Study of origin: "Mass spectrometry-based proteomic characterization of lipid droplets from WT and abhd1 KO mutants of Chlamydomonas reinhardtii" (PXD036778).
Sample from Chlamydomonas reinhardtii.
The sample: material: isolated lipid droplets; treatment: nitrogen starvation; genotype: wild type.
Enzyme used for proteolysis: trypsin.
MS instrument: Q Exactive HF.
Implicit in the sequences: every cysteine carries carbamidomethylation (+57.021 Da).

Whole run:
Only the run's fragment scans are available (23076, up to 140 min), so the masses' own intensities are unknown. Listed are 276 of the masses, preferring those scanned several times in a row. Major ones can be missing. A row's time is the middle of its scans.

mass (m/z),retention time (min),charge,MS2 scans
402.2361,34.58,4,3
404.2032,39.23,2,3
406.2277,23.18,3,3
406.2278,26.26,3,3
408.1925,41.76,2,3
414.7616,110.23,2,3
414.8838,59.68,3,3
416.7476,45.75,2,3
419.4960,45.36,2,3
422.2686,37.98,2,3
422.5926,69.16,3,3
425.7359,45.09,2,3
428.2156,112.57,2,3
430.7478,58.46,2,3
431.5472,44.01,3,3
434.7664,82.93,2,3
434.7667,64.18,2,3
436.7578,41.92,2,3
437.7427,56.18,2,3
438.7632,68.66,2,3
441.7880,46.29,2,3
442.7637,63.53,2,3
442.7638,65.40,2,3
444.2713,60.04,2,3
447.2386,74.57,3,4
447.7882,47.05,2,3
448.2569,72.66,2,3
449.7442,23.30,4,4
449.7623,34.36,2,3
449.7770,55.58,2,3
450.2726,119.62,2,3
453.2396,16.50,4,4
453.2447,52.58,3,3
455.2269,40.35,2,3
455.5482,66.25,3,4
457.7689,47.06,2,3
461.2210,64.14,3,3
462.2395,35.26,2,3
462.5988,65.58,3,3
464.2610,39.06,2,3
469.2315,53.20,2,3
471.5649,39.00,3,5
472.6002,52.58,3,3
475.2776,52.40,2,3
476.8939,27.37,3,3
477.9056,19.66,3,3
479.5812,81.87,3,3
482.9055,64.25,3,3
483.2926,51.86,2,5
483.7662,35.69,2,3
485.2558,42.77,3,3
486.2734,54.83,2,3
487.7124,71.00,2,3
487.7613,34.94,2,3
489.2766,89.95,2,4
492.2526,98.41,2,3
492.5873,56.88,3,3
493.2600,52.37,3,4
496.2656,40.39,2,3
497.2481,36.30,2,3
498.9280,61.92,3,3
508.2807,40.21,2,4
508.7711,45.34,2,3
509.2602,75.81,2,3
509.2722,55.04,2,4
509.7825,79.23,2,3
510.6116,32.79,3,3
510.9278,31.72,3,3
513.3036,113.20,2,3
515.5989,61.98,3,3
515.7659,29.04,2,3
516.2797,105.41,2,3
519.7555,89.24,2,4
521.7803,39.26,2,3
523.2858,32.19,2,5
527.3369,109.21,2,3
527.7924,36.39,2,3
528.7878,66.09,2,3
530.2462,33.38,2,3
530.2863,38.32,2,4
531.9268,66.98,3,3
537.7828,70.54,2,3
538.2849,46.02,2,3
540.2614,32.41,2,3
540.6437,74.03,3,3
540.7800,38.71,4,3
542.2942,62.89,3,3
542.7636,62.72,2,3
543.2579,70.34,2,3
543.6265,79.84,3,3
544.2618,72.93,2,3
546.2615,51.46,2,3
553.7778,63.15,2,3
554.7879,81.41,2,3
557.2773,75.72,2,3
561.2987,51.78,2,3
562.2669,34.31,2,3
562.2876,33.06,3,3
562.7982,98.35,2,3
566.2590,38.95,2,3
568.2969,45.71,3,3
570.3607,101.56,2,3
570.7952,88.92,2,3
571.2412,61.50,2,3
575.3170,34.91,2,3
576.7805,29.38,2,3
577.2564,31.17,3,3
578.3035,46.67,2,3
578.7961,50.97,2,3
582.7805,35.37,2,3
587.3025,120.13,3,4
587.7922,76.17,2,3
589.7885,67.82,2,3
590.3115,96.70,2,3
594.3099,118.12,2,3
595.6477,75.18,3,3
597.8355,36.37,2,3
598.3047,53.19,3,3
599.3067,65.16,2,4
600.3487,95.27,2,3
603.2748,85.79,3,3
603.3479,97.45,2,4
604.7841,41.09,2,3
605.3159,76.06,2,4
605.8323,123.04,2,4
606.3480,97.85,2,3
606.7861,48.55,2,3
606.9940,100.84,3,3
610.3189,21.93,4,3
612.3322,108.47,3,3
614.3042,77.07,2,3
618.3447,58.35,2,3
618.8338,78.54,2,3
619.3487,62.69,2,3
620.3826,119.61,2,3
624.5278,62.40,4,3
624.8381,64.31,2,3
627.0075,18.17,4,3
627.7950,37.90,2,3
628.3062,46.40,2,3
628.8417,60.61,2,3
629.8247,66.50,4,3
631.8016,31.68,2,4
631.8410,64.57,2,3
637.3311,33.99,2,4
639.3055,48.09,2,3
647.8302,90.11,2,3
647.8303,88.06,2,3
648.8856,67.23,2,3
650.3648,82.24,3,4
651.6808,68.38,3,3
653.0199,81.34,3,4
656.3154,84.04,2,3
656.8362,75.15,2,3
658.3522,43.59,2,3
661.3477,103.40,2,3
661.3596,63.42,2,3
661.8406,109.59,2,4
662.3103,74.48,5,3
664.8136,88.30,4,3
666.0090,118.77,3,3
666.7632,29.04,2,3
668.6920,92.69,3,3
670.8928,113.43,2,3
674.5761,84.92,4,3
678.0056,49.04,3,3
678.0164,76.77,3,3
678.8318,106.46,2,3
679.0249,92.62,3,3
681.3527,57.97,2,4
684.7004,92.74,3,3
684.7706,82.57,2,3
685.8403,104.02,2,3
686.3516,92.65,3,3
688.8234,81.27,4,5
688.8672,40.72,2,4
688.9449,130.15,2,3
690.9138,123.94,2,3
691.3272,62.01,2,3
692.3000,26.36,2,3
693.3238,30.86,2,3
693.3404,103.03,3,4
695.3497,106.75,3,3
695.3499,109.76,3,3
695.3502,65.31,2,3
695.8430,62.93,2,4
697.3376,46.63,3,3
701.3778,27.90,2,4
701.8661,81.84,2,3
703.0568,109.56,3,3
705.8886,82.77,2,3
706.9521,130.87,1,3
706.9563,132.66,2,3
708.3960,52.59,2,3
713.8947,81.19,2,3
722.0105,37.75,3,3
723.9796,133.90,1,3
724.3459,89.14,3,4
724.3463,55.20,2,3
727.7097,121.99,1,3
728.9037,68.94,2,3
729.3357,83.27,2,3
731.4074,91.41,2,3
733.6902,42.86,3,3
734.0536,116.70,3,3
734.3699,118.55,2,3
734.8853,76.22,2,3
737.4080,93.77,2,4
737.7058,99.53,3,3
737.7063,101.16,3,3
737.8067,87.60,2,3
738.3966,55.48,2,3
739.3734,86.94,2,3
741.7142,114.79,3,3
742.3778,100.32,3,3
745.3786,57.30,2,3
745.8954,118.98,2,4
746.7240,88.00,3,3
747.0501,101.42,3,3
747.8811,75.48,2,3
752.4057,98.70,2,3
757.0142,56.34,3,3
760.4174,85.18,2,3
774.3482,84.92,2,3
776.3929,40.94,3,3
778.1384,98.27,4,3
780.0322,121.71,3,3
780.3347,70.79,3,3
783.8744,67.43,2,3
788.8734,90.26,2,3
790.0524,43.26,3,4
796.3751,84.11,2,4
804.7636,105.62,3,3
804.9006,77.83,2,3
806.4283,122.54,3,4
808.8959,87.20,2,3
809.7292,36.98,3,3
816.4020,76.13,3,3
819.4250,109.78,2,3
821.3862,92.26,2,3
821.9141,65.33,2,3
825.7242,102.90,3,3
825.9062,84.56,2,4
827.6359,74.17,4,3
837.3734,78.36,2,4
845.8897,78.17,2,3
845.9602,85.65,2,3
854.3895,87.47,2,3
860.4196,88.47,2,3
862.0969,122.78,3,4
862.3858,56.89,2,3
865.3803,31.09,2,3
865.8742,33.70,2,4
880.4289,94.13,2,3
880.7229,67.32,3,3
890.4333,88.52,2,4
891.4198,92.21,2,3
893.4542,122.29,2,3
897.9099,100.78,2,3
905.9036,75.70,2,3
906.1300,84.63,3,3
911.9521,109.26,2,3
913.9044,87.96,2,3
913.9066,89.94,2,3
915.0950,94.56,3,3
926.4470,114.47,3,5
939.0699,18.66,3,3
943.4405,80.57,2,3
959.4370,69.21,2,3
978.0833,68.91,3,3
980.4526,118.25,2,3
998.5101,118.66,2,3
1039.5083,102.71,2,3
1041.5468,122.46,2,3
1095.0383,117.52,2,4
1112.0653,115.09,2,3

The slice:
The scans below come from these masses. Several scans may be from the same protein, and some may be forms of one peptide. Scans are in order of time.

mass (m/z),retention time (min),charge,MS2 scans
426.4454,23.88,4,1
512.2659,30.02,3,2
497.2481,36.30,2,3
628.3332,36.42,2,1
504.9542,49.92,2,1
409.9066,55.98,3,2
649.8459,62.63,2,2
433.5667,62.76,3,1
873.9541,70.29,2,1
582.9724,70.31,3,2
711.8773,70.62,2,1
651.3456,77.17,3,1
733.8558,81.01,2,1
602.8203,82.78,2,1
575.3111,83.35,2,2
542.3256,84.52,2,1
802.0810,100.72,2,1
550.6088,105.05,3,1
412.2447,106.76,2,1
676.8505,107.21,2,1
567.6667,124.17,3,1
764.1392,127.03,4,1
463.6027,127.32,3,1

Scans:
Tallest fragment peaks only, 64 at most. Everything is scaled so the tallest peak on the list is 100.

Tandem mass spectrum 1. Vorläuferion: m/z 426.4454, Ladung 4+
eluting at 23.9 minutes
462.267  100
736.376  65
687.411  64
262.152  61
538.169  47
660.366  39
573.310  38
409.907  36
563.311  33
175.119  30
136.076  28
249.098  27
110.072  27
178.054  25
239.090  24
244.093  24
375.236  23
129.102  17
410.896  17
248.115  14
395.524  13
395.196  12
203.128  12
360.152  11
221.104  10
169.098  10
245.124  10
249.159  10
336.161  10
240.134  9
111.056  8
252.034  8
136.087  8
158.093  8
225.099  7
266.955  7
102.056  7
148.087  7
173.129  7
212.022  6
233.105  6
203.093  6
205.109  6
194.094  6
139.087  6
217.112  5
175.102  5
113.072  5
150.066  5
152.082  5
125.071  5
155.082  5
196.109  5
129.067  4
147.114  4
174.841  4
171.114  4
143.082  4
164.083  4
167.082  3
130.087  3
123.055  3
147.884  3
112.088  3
Best candidate: QHCEYSHTPTSLSR (probable)
Annotated peaks: 462.267 y4, 262.152 y2, 538.169 b4-NH3, 660.366 y6, 563.311 y5, 175.119 y1, 136.076 immonium Y, 249.098 b2-NH3, 110.072 immonium H, 375.236 y3, 248.115 b2-H2O, 245.124 y2-NH3, 158.093 y1-NH3, 225.099 int SH, 102.056 immonium E, 112.088 immonium R-NH3

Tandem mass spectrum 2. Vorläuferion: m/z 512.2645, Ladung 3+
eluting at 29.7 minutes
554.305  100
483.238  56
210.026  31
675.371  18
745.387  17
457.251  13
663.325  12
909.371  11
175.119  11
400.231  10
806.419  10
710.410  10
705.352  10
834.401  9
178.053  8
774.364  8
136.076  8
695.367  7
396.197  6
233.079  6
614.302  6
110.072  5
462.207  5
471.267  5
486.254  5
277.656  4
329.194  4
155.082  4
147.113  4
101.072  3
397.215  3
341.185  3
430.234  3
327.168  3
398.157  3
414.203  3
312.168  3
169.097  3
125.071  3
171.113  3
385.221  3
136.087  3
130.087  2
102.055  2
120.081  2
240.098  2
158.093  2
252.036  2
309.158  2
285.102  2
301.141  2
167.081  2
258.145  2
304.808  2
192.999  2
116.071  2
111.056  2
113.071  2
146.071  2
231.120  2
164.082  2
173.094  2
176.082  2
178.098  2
Best candidate: HM[+15.9949]VVPTQATPGAPGR (confident)
Annotated peaks: 554.305 y6, 483.238 b4, 457.251 y5, 663.325 b6-H2O, 175.119 y1, 400.231 y4, 396.197 b7-H2O++, 110.072 immonium H, 277.656 y6++, 329.194 y3, 155.082 int PG, 101.072 immonium Q, 327.168 int PTQ, 312.168 y3-NH3, 169.097 int AP, 158.093 y1-NH3, 309.158 int PTQ-H2O, 285.102 b2, 173.094 int AT

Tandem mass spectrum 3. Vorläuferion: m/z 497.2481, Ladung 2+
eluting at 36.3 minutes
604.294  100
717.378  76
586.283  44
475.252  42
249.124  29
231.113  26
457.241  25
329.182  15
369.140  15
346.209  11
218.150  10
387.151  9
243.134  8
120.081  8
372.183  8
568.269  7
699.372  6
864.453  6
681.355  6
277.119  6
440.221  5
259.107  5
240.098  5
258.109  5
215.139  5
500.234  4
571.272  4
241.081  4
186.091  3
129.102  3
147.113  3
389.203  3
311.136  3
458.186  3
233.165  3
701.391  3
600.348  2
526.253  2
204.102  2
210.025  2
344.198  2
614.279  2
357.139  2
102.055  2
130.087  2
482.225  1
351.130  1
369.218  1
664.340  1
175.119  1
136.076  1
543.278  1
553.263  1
Best candidate: EFLEEQAK (confident)
Annotated peaks: 604.294 y5, 717.378 y6, 586.283 y5-H2O, 475.252 y4, 249.124 a2, 457.241 y4-H2O, 329.182 y3-NH3, 369.140 int EEQ-H2O, 346.209 y3, 218.150 y2, 387.151 int EEQ, 243.134 int LE, 120.081 immonium F, 699.372 y6-H2O, 864.453 y7, 277.119 b2, 259.107 b2-H2O, 240.098 int EQ-H2O, 258.109 int EQ, 215.139 int LE-CO, 500.234 int LEEQ, 129.102 y1-H2O, 147.113 y1, 458.186 int EEQA, 102.055 a1, 130.087 y1-NH3

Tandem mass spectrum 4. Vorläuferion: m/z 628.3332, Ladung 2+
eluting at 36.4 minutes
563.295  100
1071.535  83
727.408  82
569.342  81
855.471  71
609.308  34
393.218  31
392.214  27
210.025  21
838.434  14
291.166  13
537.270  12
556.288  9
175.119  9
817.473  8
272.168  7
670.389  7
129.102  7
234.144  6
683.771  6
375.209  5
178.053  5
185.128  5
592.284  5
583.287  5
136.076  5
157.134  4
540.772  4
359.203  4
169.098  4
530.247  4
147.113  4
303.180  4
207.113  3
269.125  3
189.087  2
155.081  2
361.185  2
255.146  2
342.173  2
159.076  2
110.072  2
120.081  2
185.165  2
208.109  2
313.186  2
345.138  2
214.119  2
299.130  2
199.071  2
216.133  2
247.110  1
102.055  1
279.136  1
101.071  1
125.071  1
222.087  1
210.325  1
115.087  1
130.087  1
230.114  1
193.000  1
Best candidate: LASEQGTPLSPR (confident)
Annotated peaks: 1071.535 y10, 727.408 y7, 569.342 y5, 855.471 y8, 838.434 y8-NH3, 175.119 y1, 272.168 y2, 670.389 y6, 185.128 b2, 157.134 a2, 359.203 y3, 255.146 y2-NH3, 342.173 y3-NH3, 159.076 int AS, 345.138 int SEQ, 102.055 immonium E, 101.071 immonium Q

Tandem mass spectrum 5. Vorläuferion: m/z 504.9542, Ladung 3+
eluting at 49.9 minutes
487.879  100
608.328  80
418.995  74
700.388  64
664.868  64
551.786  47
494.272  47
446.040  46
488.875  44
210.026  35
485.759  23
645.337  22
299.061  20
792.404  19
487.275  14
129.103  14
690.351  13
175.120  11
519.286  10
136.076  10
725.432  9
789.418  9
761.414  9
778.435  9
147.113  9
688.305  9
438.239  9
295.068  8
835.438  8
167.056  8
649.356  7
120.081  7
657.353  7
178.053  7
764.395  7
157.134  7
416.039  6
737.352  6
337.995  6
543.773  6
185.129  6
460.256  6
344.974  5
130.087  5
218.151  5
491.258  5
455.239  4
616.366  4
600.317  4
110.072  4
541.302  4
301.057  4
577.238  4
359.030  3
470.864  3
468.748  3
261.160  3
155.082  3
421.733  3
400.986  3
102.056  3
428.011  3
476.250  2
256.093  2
Best candidate: LAILDQAAKERER (confident)
Annotated peaks: 608.328 y10++, 700.388 y12++, 664.868 y11++, 551.786 y9++, 494.272 y8++, 485.759 y8-NH3++, 175.120 y1, 157.134 a2, 185.129 b2, 421.733 y7-NH3++, 102.056 immonium E

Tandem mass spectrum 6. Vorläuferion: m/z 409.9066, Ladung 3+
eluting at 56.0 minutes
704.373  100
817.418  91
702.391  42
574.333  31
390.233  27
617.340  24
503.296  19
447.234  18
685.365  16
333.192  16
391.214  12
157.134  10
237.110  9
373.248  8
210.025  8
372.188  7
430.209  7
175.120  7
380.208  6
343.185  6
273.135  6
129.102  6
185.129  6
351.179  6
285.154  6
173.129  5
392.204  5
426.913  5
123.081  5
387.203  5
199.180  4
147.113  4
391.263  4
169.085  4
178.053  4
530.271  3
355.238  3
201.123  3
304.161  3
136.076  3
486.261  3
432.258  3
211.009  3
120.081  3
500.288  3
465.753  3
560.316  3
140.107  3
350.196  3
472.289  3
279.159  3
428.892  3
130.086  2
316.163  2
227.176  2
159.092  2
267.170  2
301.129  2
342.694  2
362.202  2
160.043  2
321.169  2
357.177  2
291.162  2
Compared with scan 5, this peptide measures about 285.14 Da lighter. Shared peaks include scan 5's b2 and y1. Shifted by that mass, divided by the ion's charge: that scan's y10++ to 465.753 (y8++ here).
Best candidate: LAILDQAAKER (confident)
Annotated peaks: 817.418 y7, 702.391 y6, 574.333 y5, 503.296 y4, 685.365 y6-NH3, 157.134 a2, 175.120 y1, 343.185 y6-NH3++, 185.129 b2, 304.161 y2, 432.258 y3, 465.753 y8++, 279.159 y5-NH3++, 342.694 y6-H2O++, 357.177 int LDQ

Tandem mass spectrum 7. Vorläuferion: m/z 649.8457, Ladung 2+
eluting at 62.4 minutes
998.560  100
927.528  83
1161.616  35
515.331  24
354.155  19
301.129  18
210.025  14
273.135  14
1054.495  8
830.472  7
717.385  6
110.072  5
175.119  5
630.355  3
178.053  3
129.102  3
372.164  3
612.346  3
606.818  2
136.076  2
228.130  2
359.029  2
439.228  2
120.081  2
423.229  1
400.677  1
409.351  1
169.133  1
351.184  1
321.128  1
Best candidate: HYAPLSDGGILR (confident)
Annotated peaks: 998.560 y10, 927.528 y9, 1161.616 y11, 515.331 y5, 354.155 b3-H2O, 301.129 b2, 273.135 a2, 830.472 y8, 717.385 y7, 110.072 immonium H, 175.119 y1, 630.355 y6, 372.164 b3, 612.346 y6-H2O, 136.076 immonium Y

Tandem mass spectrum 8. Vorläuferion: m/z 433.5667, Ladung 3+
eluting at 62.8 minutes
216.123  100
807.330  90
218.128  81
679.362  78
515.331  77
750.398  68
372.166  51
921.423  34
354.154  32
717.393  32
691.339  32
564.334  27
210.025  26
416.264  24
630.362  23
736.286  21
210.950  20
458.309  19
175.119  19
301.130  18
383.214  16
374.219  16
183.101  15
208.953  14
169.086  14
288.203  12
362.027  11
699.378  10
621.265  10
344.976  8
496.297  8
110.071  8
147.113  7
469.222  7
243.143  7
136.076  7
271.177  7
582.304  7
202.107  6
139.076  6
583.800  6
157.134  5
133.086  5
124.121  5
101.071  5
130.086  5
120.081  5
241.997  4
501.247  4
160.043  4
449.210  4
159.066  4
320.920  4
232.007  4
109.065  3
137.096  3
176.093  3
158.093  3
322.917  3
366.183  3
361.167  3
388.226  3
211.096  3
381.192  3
The same neutral mass as scan 7, in a different charge state and at about the same time. Shared peaks include scan 7's b2, b3, y1, y5, y6 and y7.
Best candidate: HYAPLSDGGILR (confident)
Annotated peaks: 515.331 y5, 372.166 b3, 354.154 b3-H2O, 717.393 y7, 630.362 y6, 458.309 y4, 175.119 y1, 301.130 b2, 288.203 y2, 699.378 y7-H2O, 110.071 immonium H, 469.222 b4, 136.076 immonium Y, 271.177 y2-NH3, 582.304 b5, 158.093 y1-NH3

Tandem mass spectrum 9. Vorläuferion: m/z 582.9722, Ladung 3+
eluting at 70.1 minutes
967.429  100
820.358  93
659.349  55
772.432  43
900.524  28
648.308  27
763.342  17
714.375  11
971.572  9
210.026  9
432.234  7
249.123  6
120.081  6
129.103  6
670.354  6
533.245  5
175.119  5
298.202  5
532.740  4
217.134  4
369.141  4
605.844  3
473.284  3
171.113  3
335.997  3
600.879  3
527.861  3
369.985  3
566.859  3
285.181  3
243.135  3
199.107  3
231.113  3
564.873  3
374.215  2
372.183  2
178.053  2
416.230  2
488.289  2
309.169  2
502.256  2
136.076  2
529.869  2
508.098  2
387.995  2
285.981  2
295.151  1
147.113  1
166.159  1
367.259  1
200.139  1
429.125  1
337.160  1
Best candidate: EFLEEQAKIGEVAQR (confident)
Annotated peaks: 659.349 y6, 772.432 y7, 900.524 y8, 971.572 y9, 249.123 a2, 120.081 immonium F, 670.354 y12-H2O++, 175.119 y1, 473.284 y4, 374.215 y3
Probable co-eluting peptide: TPFGDSEAWR [z=2] - 199.107 b2, 432.234 y3, 648.308 y5, 763.342 y6, 820.358 y7, 967.429 y8

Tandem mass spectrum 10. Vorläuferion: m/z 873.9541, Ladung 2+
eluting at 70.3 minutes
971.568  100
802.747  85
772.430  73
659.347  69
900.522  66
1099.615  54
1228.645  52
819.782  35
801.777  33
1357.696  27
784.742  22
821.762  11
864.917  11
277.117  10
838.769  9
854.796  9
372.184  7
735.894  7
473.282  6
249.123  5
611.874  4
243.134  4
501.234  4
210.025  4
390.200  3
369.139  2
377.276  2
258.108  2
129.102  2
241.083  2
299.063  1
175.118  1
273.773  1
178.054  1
The same neutral mass as scan 9, in a different charge state and at about the same time. Recurring here: scan 9's y1, y4, y6, y7, y8 and y9.
Best candidate: EFLEEQAKIGEVAQR (confident)
Annotated peaks: 971.568 y9, 772.430 y7, 659.347 y6, 900.522 y8, 1099.615 y10, 1228.645 y11, 1357.696 y12, 277.117 b2, 372.184 b3-H2O, 735.894 y13++, 473.282 y4, 249.123 a2, 243.134 int LE, 501.234 b4-H2O, 390.200 b3, 258.108 int EQ, 175.118 y1

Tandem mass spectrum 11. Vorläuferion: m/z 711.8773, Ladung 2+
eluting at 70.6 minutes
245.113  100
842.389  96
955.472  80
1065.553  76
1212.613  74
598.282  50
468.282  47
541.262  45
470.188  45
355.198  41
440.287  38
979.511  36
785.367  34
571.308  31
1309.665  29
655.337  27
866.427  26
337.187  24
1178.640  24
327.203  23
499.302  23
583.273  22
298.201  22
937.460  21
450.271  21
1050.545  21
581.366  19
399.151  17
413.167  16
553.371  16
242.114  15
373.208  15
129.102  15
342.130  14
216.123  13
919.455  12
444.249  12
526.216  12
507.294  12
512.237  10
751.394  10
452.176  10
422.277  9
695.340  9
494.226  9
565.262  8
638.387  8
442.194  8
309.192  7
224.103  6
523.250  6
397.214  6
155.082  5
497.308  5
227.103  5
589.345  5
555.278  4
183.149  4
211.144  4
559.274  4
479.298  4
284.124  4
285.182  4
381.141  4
Best candidate: IPGSILGPEDAKPE (confident)
Annotated peaks: 245.113 y2, 842.389 y8, 955.472 y9, 1212.613 y12, 468.282 b5, 541.262 y5-H2O, 355.198 b4, 440.287 a5, 979.511 b10, 785.367 y7, 1309.665 y13, 655.337 y13++, 337.187 b4-H2O, 1178.640 b12, 327.203 a4, 937.460 y9-H2O, 450.271 b5-H2O, 1050.545 b11, 581.366 b6, 399.151 int GPED, 413.167 int PEDA, 553.371 a6, 242.114 int PGS, 373.208 y3, 342.130 int PED, 444.249 y4, 638.387 b7, 224.103 int PGS-H2O, 155.082 int PG, 227.103 y2-H2O, 183.149 a2, 211.144 b2, 559.274 y5, 284.124 int GPE

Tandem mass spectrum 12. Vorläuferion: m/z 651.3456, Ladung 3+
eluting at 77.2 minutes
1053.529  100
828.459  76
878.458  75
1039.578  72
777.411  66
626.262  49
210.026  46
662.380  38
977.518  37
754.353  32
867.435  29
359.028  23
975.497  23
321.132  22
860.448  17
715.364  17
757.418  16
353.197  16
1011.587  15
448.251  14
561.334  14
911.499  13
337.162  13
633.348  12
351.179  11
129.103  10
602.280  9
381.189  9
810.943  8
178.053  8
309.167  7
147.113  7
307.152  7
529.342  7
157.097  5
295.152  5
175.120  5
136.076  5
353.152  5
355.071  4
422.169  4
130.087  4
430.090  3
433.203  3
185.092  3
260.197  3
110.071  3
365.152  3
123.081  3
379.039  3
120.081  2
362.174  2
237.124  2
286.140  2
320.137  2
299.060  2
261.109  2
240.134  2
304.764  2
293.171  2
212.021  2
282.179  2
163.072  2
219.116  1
Best candidate: LLSRDTAAM[+15.9949]VTDTIATTR (probable)
Annotated peaks: 828.459 b8, 878.458 y8, 777.411 y7, 662.380 y6, 977.518 y9, 975.497 b9, 860.448 y8-H2O, 757.418 b7, 448.251 y4, 561.334 y5, 911.499 b9-CH4SO, 175.120 y1, 293.171 b5++

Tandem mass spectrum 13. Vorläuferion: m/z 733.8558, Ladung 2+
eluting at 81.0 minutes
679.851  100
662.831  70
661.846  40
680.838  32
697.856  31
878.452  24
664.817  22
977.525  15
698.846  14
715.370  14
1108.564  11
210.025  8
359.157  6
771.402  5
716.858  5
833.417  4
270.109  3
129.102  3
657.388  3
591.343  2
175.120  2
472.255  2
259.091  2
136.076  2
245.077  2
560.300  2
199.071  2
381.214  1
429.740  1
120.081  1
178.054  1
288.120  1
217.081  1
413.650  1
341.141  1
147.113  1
Relative to scan 12, the neutral mass is about 485.32 Da lighter. Shared peaks include that scan's y1, y8 and y9.
Best candidate: DTAAMVTDTIATTR (probable)
Annotated peaks: 878.452 y8, 977.525 y9, 1108.564 y10, 359.157 b4, 270.109 b3-H2O, 175.120 y1, 199.071 b2-H2O, 288.120 b3, 217.081 b2, 341.141 b4-H2O

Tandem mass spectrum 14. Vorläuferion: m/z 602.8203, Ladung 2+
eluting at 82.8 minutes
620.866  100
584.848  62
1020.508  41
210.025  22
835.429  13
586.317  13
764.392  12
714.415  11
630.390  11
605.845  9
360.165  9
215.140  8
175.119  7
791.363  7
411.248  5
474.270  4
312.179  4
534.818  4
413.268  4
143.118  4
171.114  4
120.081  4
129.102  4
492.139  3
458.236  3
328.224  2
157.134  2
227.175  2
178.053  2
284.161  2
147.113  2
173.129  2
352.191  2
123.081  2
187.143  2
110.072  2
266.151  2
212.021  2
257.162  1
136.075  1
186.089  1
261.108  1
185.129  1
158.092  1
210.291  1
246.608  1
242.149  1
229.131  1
Best candidate: LAGGAAFEELAR (probable)
Annotated peaks: 1020.508 y10, 835.429 y7, 764.392 y6, 175.119 y1, 120.081 immonium F, 157.134 a2, 186.089 int AGG, 185.129 b2, 158.092 y1-NH3, 242.149 b3, 229.131 y2-NH3

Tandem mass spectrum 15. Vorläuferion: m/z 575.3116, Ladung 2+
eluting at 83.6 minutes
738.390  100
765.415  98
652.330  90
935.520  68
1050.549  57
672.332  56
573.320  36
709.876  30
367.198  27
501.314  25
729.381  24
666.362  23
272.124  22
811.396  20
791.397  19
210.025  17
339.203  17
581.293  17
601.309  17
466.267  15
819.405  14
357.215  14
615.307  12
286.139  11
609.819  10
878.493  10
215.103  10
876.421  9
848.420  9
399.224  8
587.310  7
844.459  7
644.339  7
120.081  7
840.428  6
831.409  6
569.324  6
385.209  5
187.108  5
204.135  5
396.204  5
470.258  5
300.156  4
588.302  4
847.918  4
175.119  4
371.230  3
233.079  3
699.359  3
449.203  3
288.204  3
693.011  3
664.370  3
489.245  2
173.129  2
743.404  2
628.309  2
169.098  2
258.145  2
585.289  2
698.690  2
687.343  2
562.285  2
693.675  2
Best candidate: VDGLIADVYGK (confident)
Annotated peaks: 765.415 y7, 652.330 y6, 935.520 y9, 1050.549 y10, 367.198 y3, 272.124 b3, 581.293 y5, 466.267 y4, 357.215 a4, 286.139 int DGL, 878.493 y8, 215.103 b2, 399.224 int DGLI, 569.324 b6, 385.209 b4, 187.108 a2, 204.135 y2, 300.156 int IAD, 449.203 int ADVY

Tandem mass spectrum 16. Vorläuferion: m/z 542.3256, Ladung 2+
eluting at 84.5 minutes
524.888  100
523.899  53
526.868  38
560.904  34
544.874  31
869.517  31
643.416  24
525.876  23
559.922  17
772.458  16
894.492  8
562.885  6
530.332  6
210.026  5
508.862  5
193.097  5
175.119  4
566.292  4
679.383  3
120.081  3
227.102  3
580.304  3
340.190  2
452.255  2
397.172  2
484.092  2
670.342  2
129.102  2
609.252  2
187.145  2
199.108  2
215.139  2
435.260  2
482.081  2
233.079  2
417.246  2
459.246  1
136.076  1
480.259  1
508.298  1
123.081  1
Best candidate: ITPELIIER (confident)
Annotated peaks: 869.517 y7, 643.416 y5, 772.458 y6, 530.332 y4, 175.119 y1, 187.145 a2, 215.139 b2, 435.260 y7++, 417.246 y3

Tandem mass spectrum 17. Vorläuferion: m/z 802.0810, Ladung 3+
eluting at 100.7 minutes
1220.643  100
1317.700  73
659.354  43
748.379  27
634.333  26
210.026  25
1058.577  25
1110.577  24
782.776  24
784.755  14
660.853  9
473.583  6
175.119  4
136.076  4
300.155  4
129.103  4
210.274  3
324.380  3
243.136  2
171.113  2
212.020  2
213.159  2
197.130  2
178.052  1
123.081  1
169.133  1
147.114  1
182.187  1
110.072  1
Best candidate: IGEVAQRM[+15.9949]NAPPVYLNPFTNR selected as M+1 (probable)
Annotated peaks: 1220.643 y10, 1317.700 y11, 659.354 y11++, 748.379 y6, 634.333 y5, 175.119 y1, 136.076 immonium Y, 300.155 b3, 171.113 b2, 197.130 int PV, 169.133 int PV-CO

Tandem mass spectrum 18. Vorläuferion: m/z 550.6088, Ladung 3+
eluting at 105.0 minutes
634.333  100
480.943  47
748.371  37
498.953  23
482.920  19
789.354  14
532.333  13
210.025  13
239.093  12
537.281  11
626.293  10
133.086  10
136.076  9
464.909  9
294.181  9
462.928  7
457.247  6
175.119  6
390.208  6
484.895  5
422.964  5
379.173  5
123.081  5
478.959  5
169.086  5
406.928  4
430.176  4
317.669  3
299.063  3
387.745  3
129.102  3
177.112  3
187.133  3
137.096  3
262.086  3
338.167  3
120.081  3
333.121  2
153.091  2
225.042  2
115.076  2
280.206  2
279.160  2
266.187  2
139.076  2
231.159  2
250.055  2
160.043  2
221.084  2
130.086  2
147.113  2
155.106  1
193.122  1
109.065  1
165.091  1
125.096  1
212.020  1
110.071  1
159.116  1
Best candidate: M[+15.9949]NAPPVYLNPFTNR (confident)
Annotated peaks: 634.333 y5, 748.371 y6, 789.354 b7, 537.281 y4, 626.293 b6, 136.076 immonium Y, 294.181 int PPV, 457.247 int PPVY, 175.119 y1, 390.208 y3, 430.176 b4, 317.669 y5++, 262.086 b2, 120.081 immonium F, 333.121 b3

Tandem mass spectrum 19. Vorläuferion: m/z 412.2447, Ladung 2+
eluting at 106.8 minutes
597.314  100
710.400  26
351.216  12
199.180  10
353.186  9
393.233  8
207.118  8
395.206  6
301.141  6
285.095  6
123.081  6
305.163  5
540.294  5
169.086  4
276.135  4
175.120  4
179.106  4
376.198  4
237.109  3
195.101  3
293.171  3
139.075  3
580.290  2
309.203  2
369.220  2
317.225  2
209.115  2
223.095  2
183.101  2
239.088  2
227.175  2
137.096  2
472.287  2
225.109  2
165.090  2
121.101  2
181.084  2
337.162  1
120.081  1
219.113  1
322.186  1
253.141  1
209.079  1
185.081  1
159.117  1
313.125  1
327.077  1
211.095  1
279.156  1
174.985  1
Best candidate: LLGFAFR (confident)
Annotated peaks: 597.314 y5, 710.400 y6, 199.180 a2, 305.163 y2-NH3, 540.294 y4, 276.135 int GFA, 175.120 y1, 376.198 y3-NH3, 580.290 y5-NH3, 227.175 b2, 120.081 immonium F, 219.113 int FA, 322.186 y2

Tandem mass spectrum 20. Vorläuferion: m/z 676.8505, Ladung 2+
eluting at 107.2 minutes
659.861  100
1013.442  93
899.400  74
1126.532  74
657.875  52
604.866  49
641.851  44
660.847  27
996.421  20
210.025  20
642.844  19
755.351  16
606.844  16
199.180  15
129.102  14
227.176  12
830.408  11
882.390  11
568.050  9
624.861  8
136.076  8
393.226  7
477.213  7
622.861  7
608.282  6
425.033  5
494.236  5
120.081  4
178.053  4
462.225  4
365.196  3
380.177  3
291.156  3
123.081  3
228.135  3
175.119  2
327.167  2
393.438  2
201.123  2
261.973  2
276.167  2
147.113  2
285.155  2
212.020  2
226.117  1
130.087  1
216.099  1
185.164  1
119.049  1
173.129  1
Best candidate: LLLNGSFNW[+31.9898]TR (probable)
Annotated peaks: 1013.442 y8, 899.400 y7, 1126.532 y9, 996.421 y8-NH3, 755.351 y5, 199.180 a2, 227.176 b2, 477.213 y3-NH3, 608.282 y4, 494.236 y3, 120.081 immonium F, 228.135 int LN, 175.119 y1, 276.167 y2, 285.155 int LNG

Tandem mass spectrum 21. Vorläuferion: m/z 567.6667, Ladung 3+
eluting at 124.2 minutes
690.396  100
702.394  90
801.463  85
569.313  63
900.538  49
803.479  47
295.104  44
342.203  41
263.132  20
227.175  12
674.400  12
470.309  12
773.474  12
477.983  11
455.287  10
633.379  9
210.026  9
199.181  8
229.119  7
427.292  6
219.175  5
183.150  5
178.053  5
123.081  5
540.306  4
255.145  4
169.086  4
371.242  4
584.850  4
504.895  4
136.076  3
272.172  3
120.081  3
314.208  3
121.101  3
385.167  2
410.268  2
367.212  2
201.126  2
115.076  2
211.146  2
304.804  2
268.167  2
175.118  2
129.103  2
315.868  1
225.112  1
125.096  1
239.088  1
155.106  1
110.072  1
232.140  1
Best candidate: VGRIFEVPLGYVVPR (confident)
Annotated peaks: 690.396 y6, 702.394 b6, 801.463 b7, 900.538 y8, 803.479 y7, 674.400 a6, 470.309 y4, 633.379 y5, 229.119 int EV, 183.150 int PL-CO, 255.145 y2-NH3, 371.242 y3, 136.076 immonium Y, 272.172 y2, 120.081 immonium F, 201.126 int EV-CO, 211.146 int PL, 268.167 int PLG, 175.118 y1, 129.103 a2

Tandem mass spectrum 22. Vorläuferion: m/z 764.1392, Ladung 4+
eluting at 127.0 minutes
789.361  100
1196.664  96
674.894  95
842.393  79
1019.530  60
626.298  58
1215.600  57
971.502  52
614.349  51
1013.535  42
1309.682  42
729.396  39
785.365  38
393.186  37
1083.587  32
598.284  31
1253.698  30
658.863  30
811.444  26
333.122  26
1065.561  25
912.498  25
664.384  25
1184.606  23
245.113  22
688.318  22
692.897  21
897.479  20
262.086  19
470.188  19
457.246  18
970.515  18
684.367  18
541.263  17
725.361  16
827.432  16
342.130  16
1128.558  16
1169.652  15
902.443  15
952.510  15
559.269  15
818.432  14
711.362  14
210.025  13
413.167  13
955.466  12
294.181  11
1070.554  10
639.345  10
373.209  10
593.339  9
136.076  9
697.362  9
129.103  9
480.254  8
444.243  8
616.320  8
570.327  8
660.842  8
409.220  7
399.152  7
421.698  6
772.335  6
Against scan 18, the neutral mass is about 1403.72 Da heavier. Recurring here: scan 18's b2, b3, b6 and b7. Moved by the same mass, divided by the ion's charge: scan 18's y5++ to 1019.530 (y19++ here).
Best candidate: M[+15.9949]NAPPVYLNPFTNRIPGSILGPEDAKPE (confident)
Annotated peaks: 789.361 b7, 842.393 y8, 1019.530 y19++, 626.298 b6, 785.365 y7, 393.186 y7++, 333.122 b3, 245.113 y2, 688.318 y6, 897.479 y17++, 262.086 b2, 457.246 int PPVY, 684.367 int PPVYLN, 541.263 y5-H2O, 725.361 b7-CH4SO, 342.130 int PED, 902.443 b8, 559.269 y5, 413.167 int PEDA, 955.466 y9, 294.181 int PPV, 373.209 y3, 136.076 immonium Y, 444.243 y4, 616.320 int PFTNR, 570.327 int PPVYL, 399.152 int GPED, 421.698 y8++, 772.335 b7-NH3

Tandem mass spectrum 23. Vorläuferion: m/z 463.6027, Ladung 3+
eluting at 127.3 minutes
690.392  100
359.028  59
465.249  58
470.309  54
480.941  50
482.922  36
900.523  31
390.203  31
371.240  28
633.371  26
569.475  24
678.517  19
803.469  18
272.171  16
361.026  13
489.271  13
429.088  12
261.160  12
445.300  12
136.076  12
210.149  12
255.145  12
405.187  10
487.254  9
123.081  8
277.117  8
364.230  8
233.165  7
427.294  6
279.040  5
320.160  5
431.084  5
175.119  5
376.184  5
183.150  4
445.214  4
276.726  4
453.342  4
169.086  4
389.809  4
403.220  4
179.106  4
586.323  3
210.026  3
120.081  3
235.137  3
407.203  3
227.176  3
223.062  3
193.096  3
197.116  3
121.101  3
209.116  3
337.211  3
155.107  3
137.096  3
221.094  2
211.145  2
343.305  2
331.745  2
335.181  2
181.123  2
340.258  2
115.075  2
Against scan 21, this peptide measures about 312.19 Da lighter. Recurring here: that scan's y1, y2, y3, y4, y5, y6, y7 and y8. Shifted by that mass: scan 21's b6 to 390.203 (b3 here), b7 to 489.271 (b4 here).
Best candidate: IFEVPLGYVVPR (confident)
Annotated peaks: 690.392 y6, 470.309 y4, 900.523 y8, 390.203 b3, 371.240 y3, 633.371 y5, 803.469 y7, 272.171 y2, 489.271 b4, 261.160 b2, 136.076 immonium Y, 255.145 y2-NH3, 277.117 int FE, 233.165 a2, 320.160 int GYV, 175.119 y1, 376.184 int FEV, 183.150 int PL-CO, 586.323 b5, 120.081 immonium F, 193.096 int GY-CO, 221.094 int GY, 211.145 int PL

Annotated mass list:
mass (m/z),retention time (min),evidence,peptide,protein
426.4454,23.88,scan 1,QHCEYSHTPTSLSR,CHLREDRAFT_190403
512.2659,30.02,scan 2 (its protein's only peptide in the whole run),HM[+15.9949]VVPTQATPGAPGR,Uncharacterized protein (A0A2K3DUH5) (rests on one peptide)
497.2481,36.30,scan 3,EFLEEQAK,COX90
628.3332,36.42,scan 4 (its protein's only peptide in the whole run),LASEQGTPLSPR,Uncharacterized protein (A0A2K3DB00) (rests on one peptide)
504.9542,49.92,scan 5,LAILDQAAKERER,Optic atrophy 3 protein (A0A2K3DY22)
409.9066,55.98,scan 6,LAILDQAAKER,Optic atrophy 3 protein (A0A2K3DY22)
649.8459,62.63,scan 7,HYAPLSDGGILR,Peptidase M20 dimerisation domain-containing protein (A8IKB4)
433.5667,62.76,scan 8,HYAPLSDGGILR,Peptidase M20 dimerisation domain-containing protein (A8IKB4)
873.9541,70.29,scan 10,EFLEEQAKIGEVAQR,COX90
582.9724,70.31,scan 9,EFLEEQAKIGEVAQR,COX90
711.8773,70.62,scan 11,IPGSILGPEDAKPE,COX90
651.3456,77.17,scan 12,LLSRDTAAM[+15.9949]VTDTIATTR,Peptidase M20 dimerisation domain-containing protein (A8IKB4)
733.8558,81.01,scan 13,DTAAMVTDTIATTR,Peptidase M20 dimerisation domain-containing protein (A8IKB4)
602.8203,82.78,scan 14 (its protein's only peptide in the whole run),LAGGAAFEELAR,Peptidyl-prolyl cis-trans isomerase (A0A2K3DL91) (rests on one peptide)
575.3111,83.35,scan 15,VDGLIADVYGK,Reticulon-like protein (A8JAH1)
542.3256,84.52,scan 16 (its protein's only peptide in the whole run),ITPELIIER,Pyruvate kinase (A0A2K3DV78) (rests on one peptide)
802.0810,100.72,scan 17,IGEVAQRM[+15.9949]NAPPVYLNPFTNR selected as M+1,COX90
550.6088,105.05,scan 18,M[+15.9949]NAPPVYLNPFTNR,COX90
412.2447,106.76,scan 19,LLGFAFR,Peptidase M20 dimerisation domain-containing protein (A8IKB4)
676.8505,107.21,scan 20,LLLNGSFNW[+31.9898]TR,CHLREDRAFT_190403
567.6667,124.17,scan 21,VGRIFEVPLGYVVPR,COX90
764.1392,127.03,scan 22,M[+15.9949]NAPPVYLNPFTNRIPGSILGPEDAKPE,COX90
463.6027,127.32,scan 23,IFEVPLGYVVPR,COX90

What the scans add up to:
- Scans 1 and 20: 2 peptides of Mitochondrial cardiolipin hydrolase (CHLREDRAFT_190403, A8IW99). These scans cover residues 82-95 and 179-189 of its 223 residues.
- Scans 3, 9, 10, 11, 17, 18, 21, 22 and 23: 8 peptides of Cytochrome c oxidase subunit (COX90, Q8LK22). These scans cover residues 19-33 and 63-105 of its 105 residues.
- Scans 5 and 6: 2 peptides of Optic atrophy 3 protein (CHLRE_03g186150v5, A0A2K3DY22). These scans cover residues 117-129 of its 179 residues.
- Scans 7, 8, 12, 13 and 19: 4 peptides of Peptidase M20 dimerisation domain-containing protein (CHLRE_12g508500v5, A8IKB4). These scans cover residues 334-340, 342-359 and 466-477 of its 537 residues.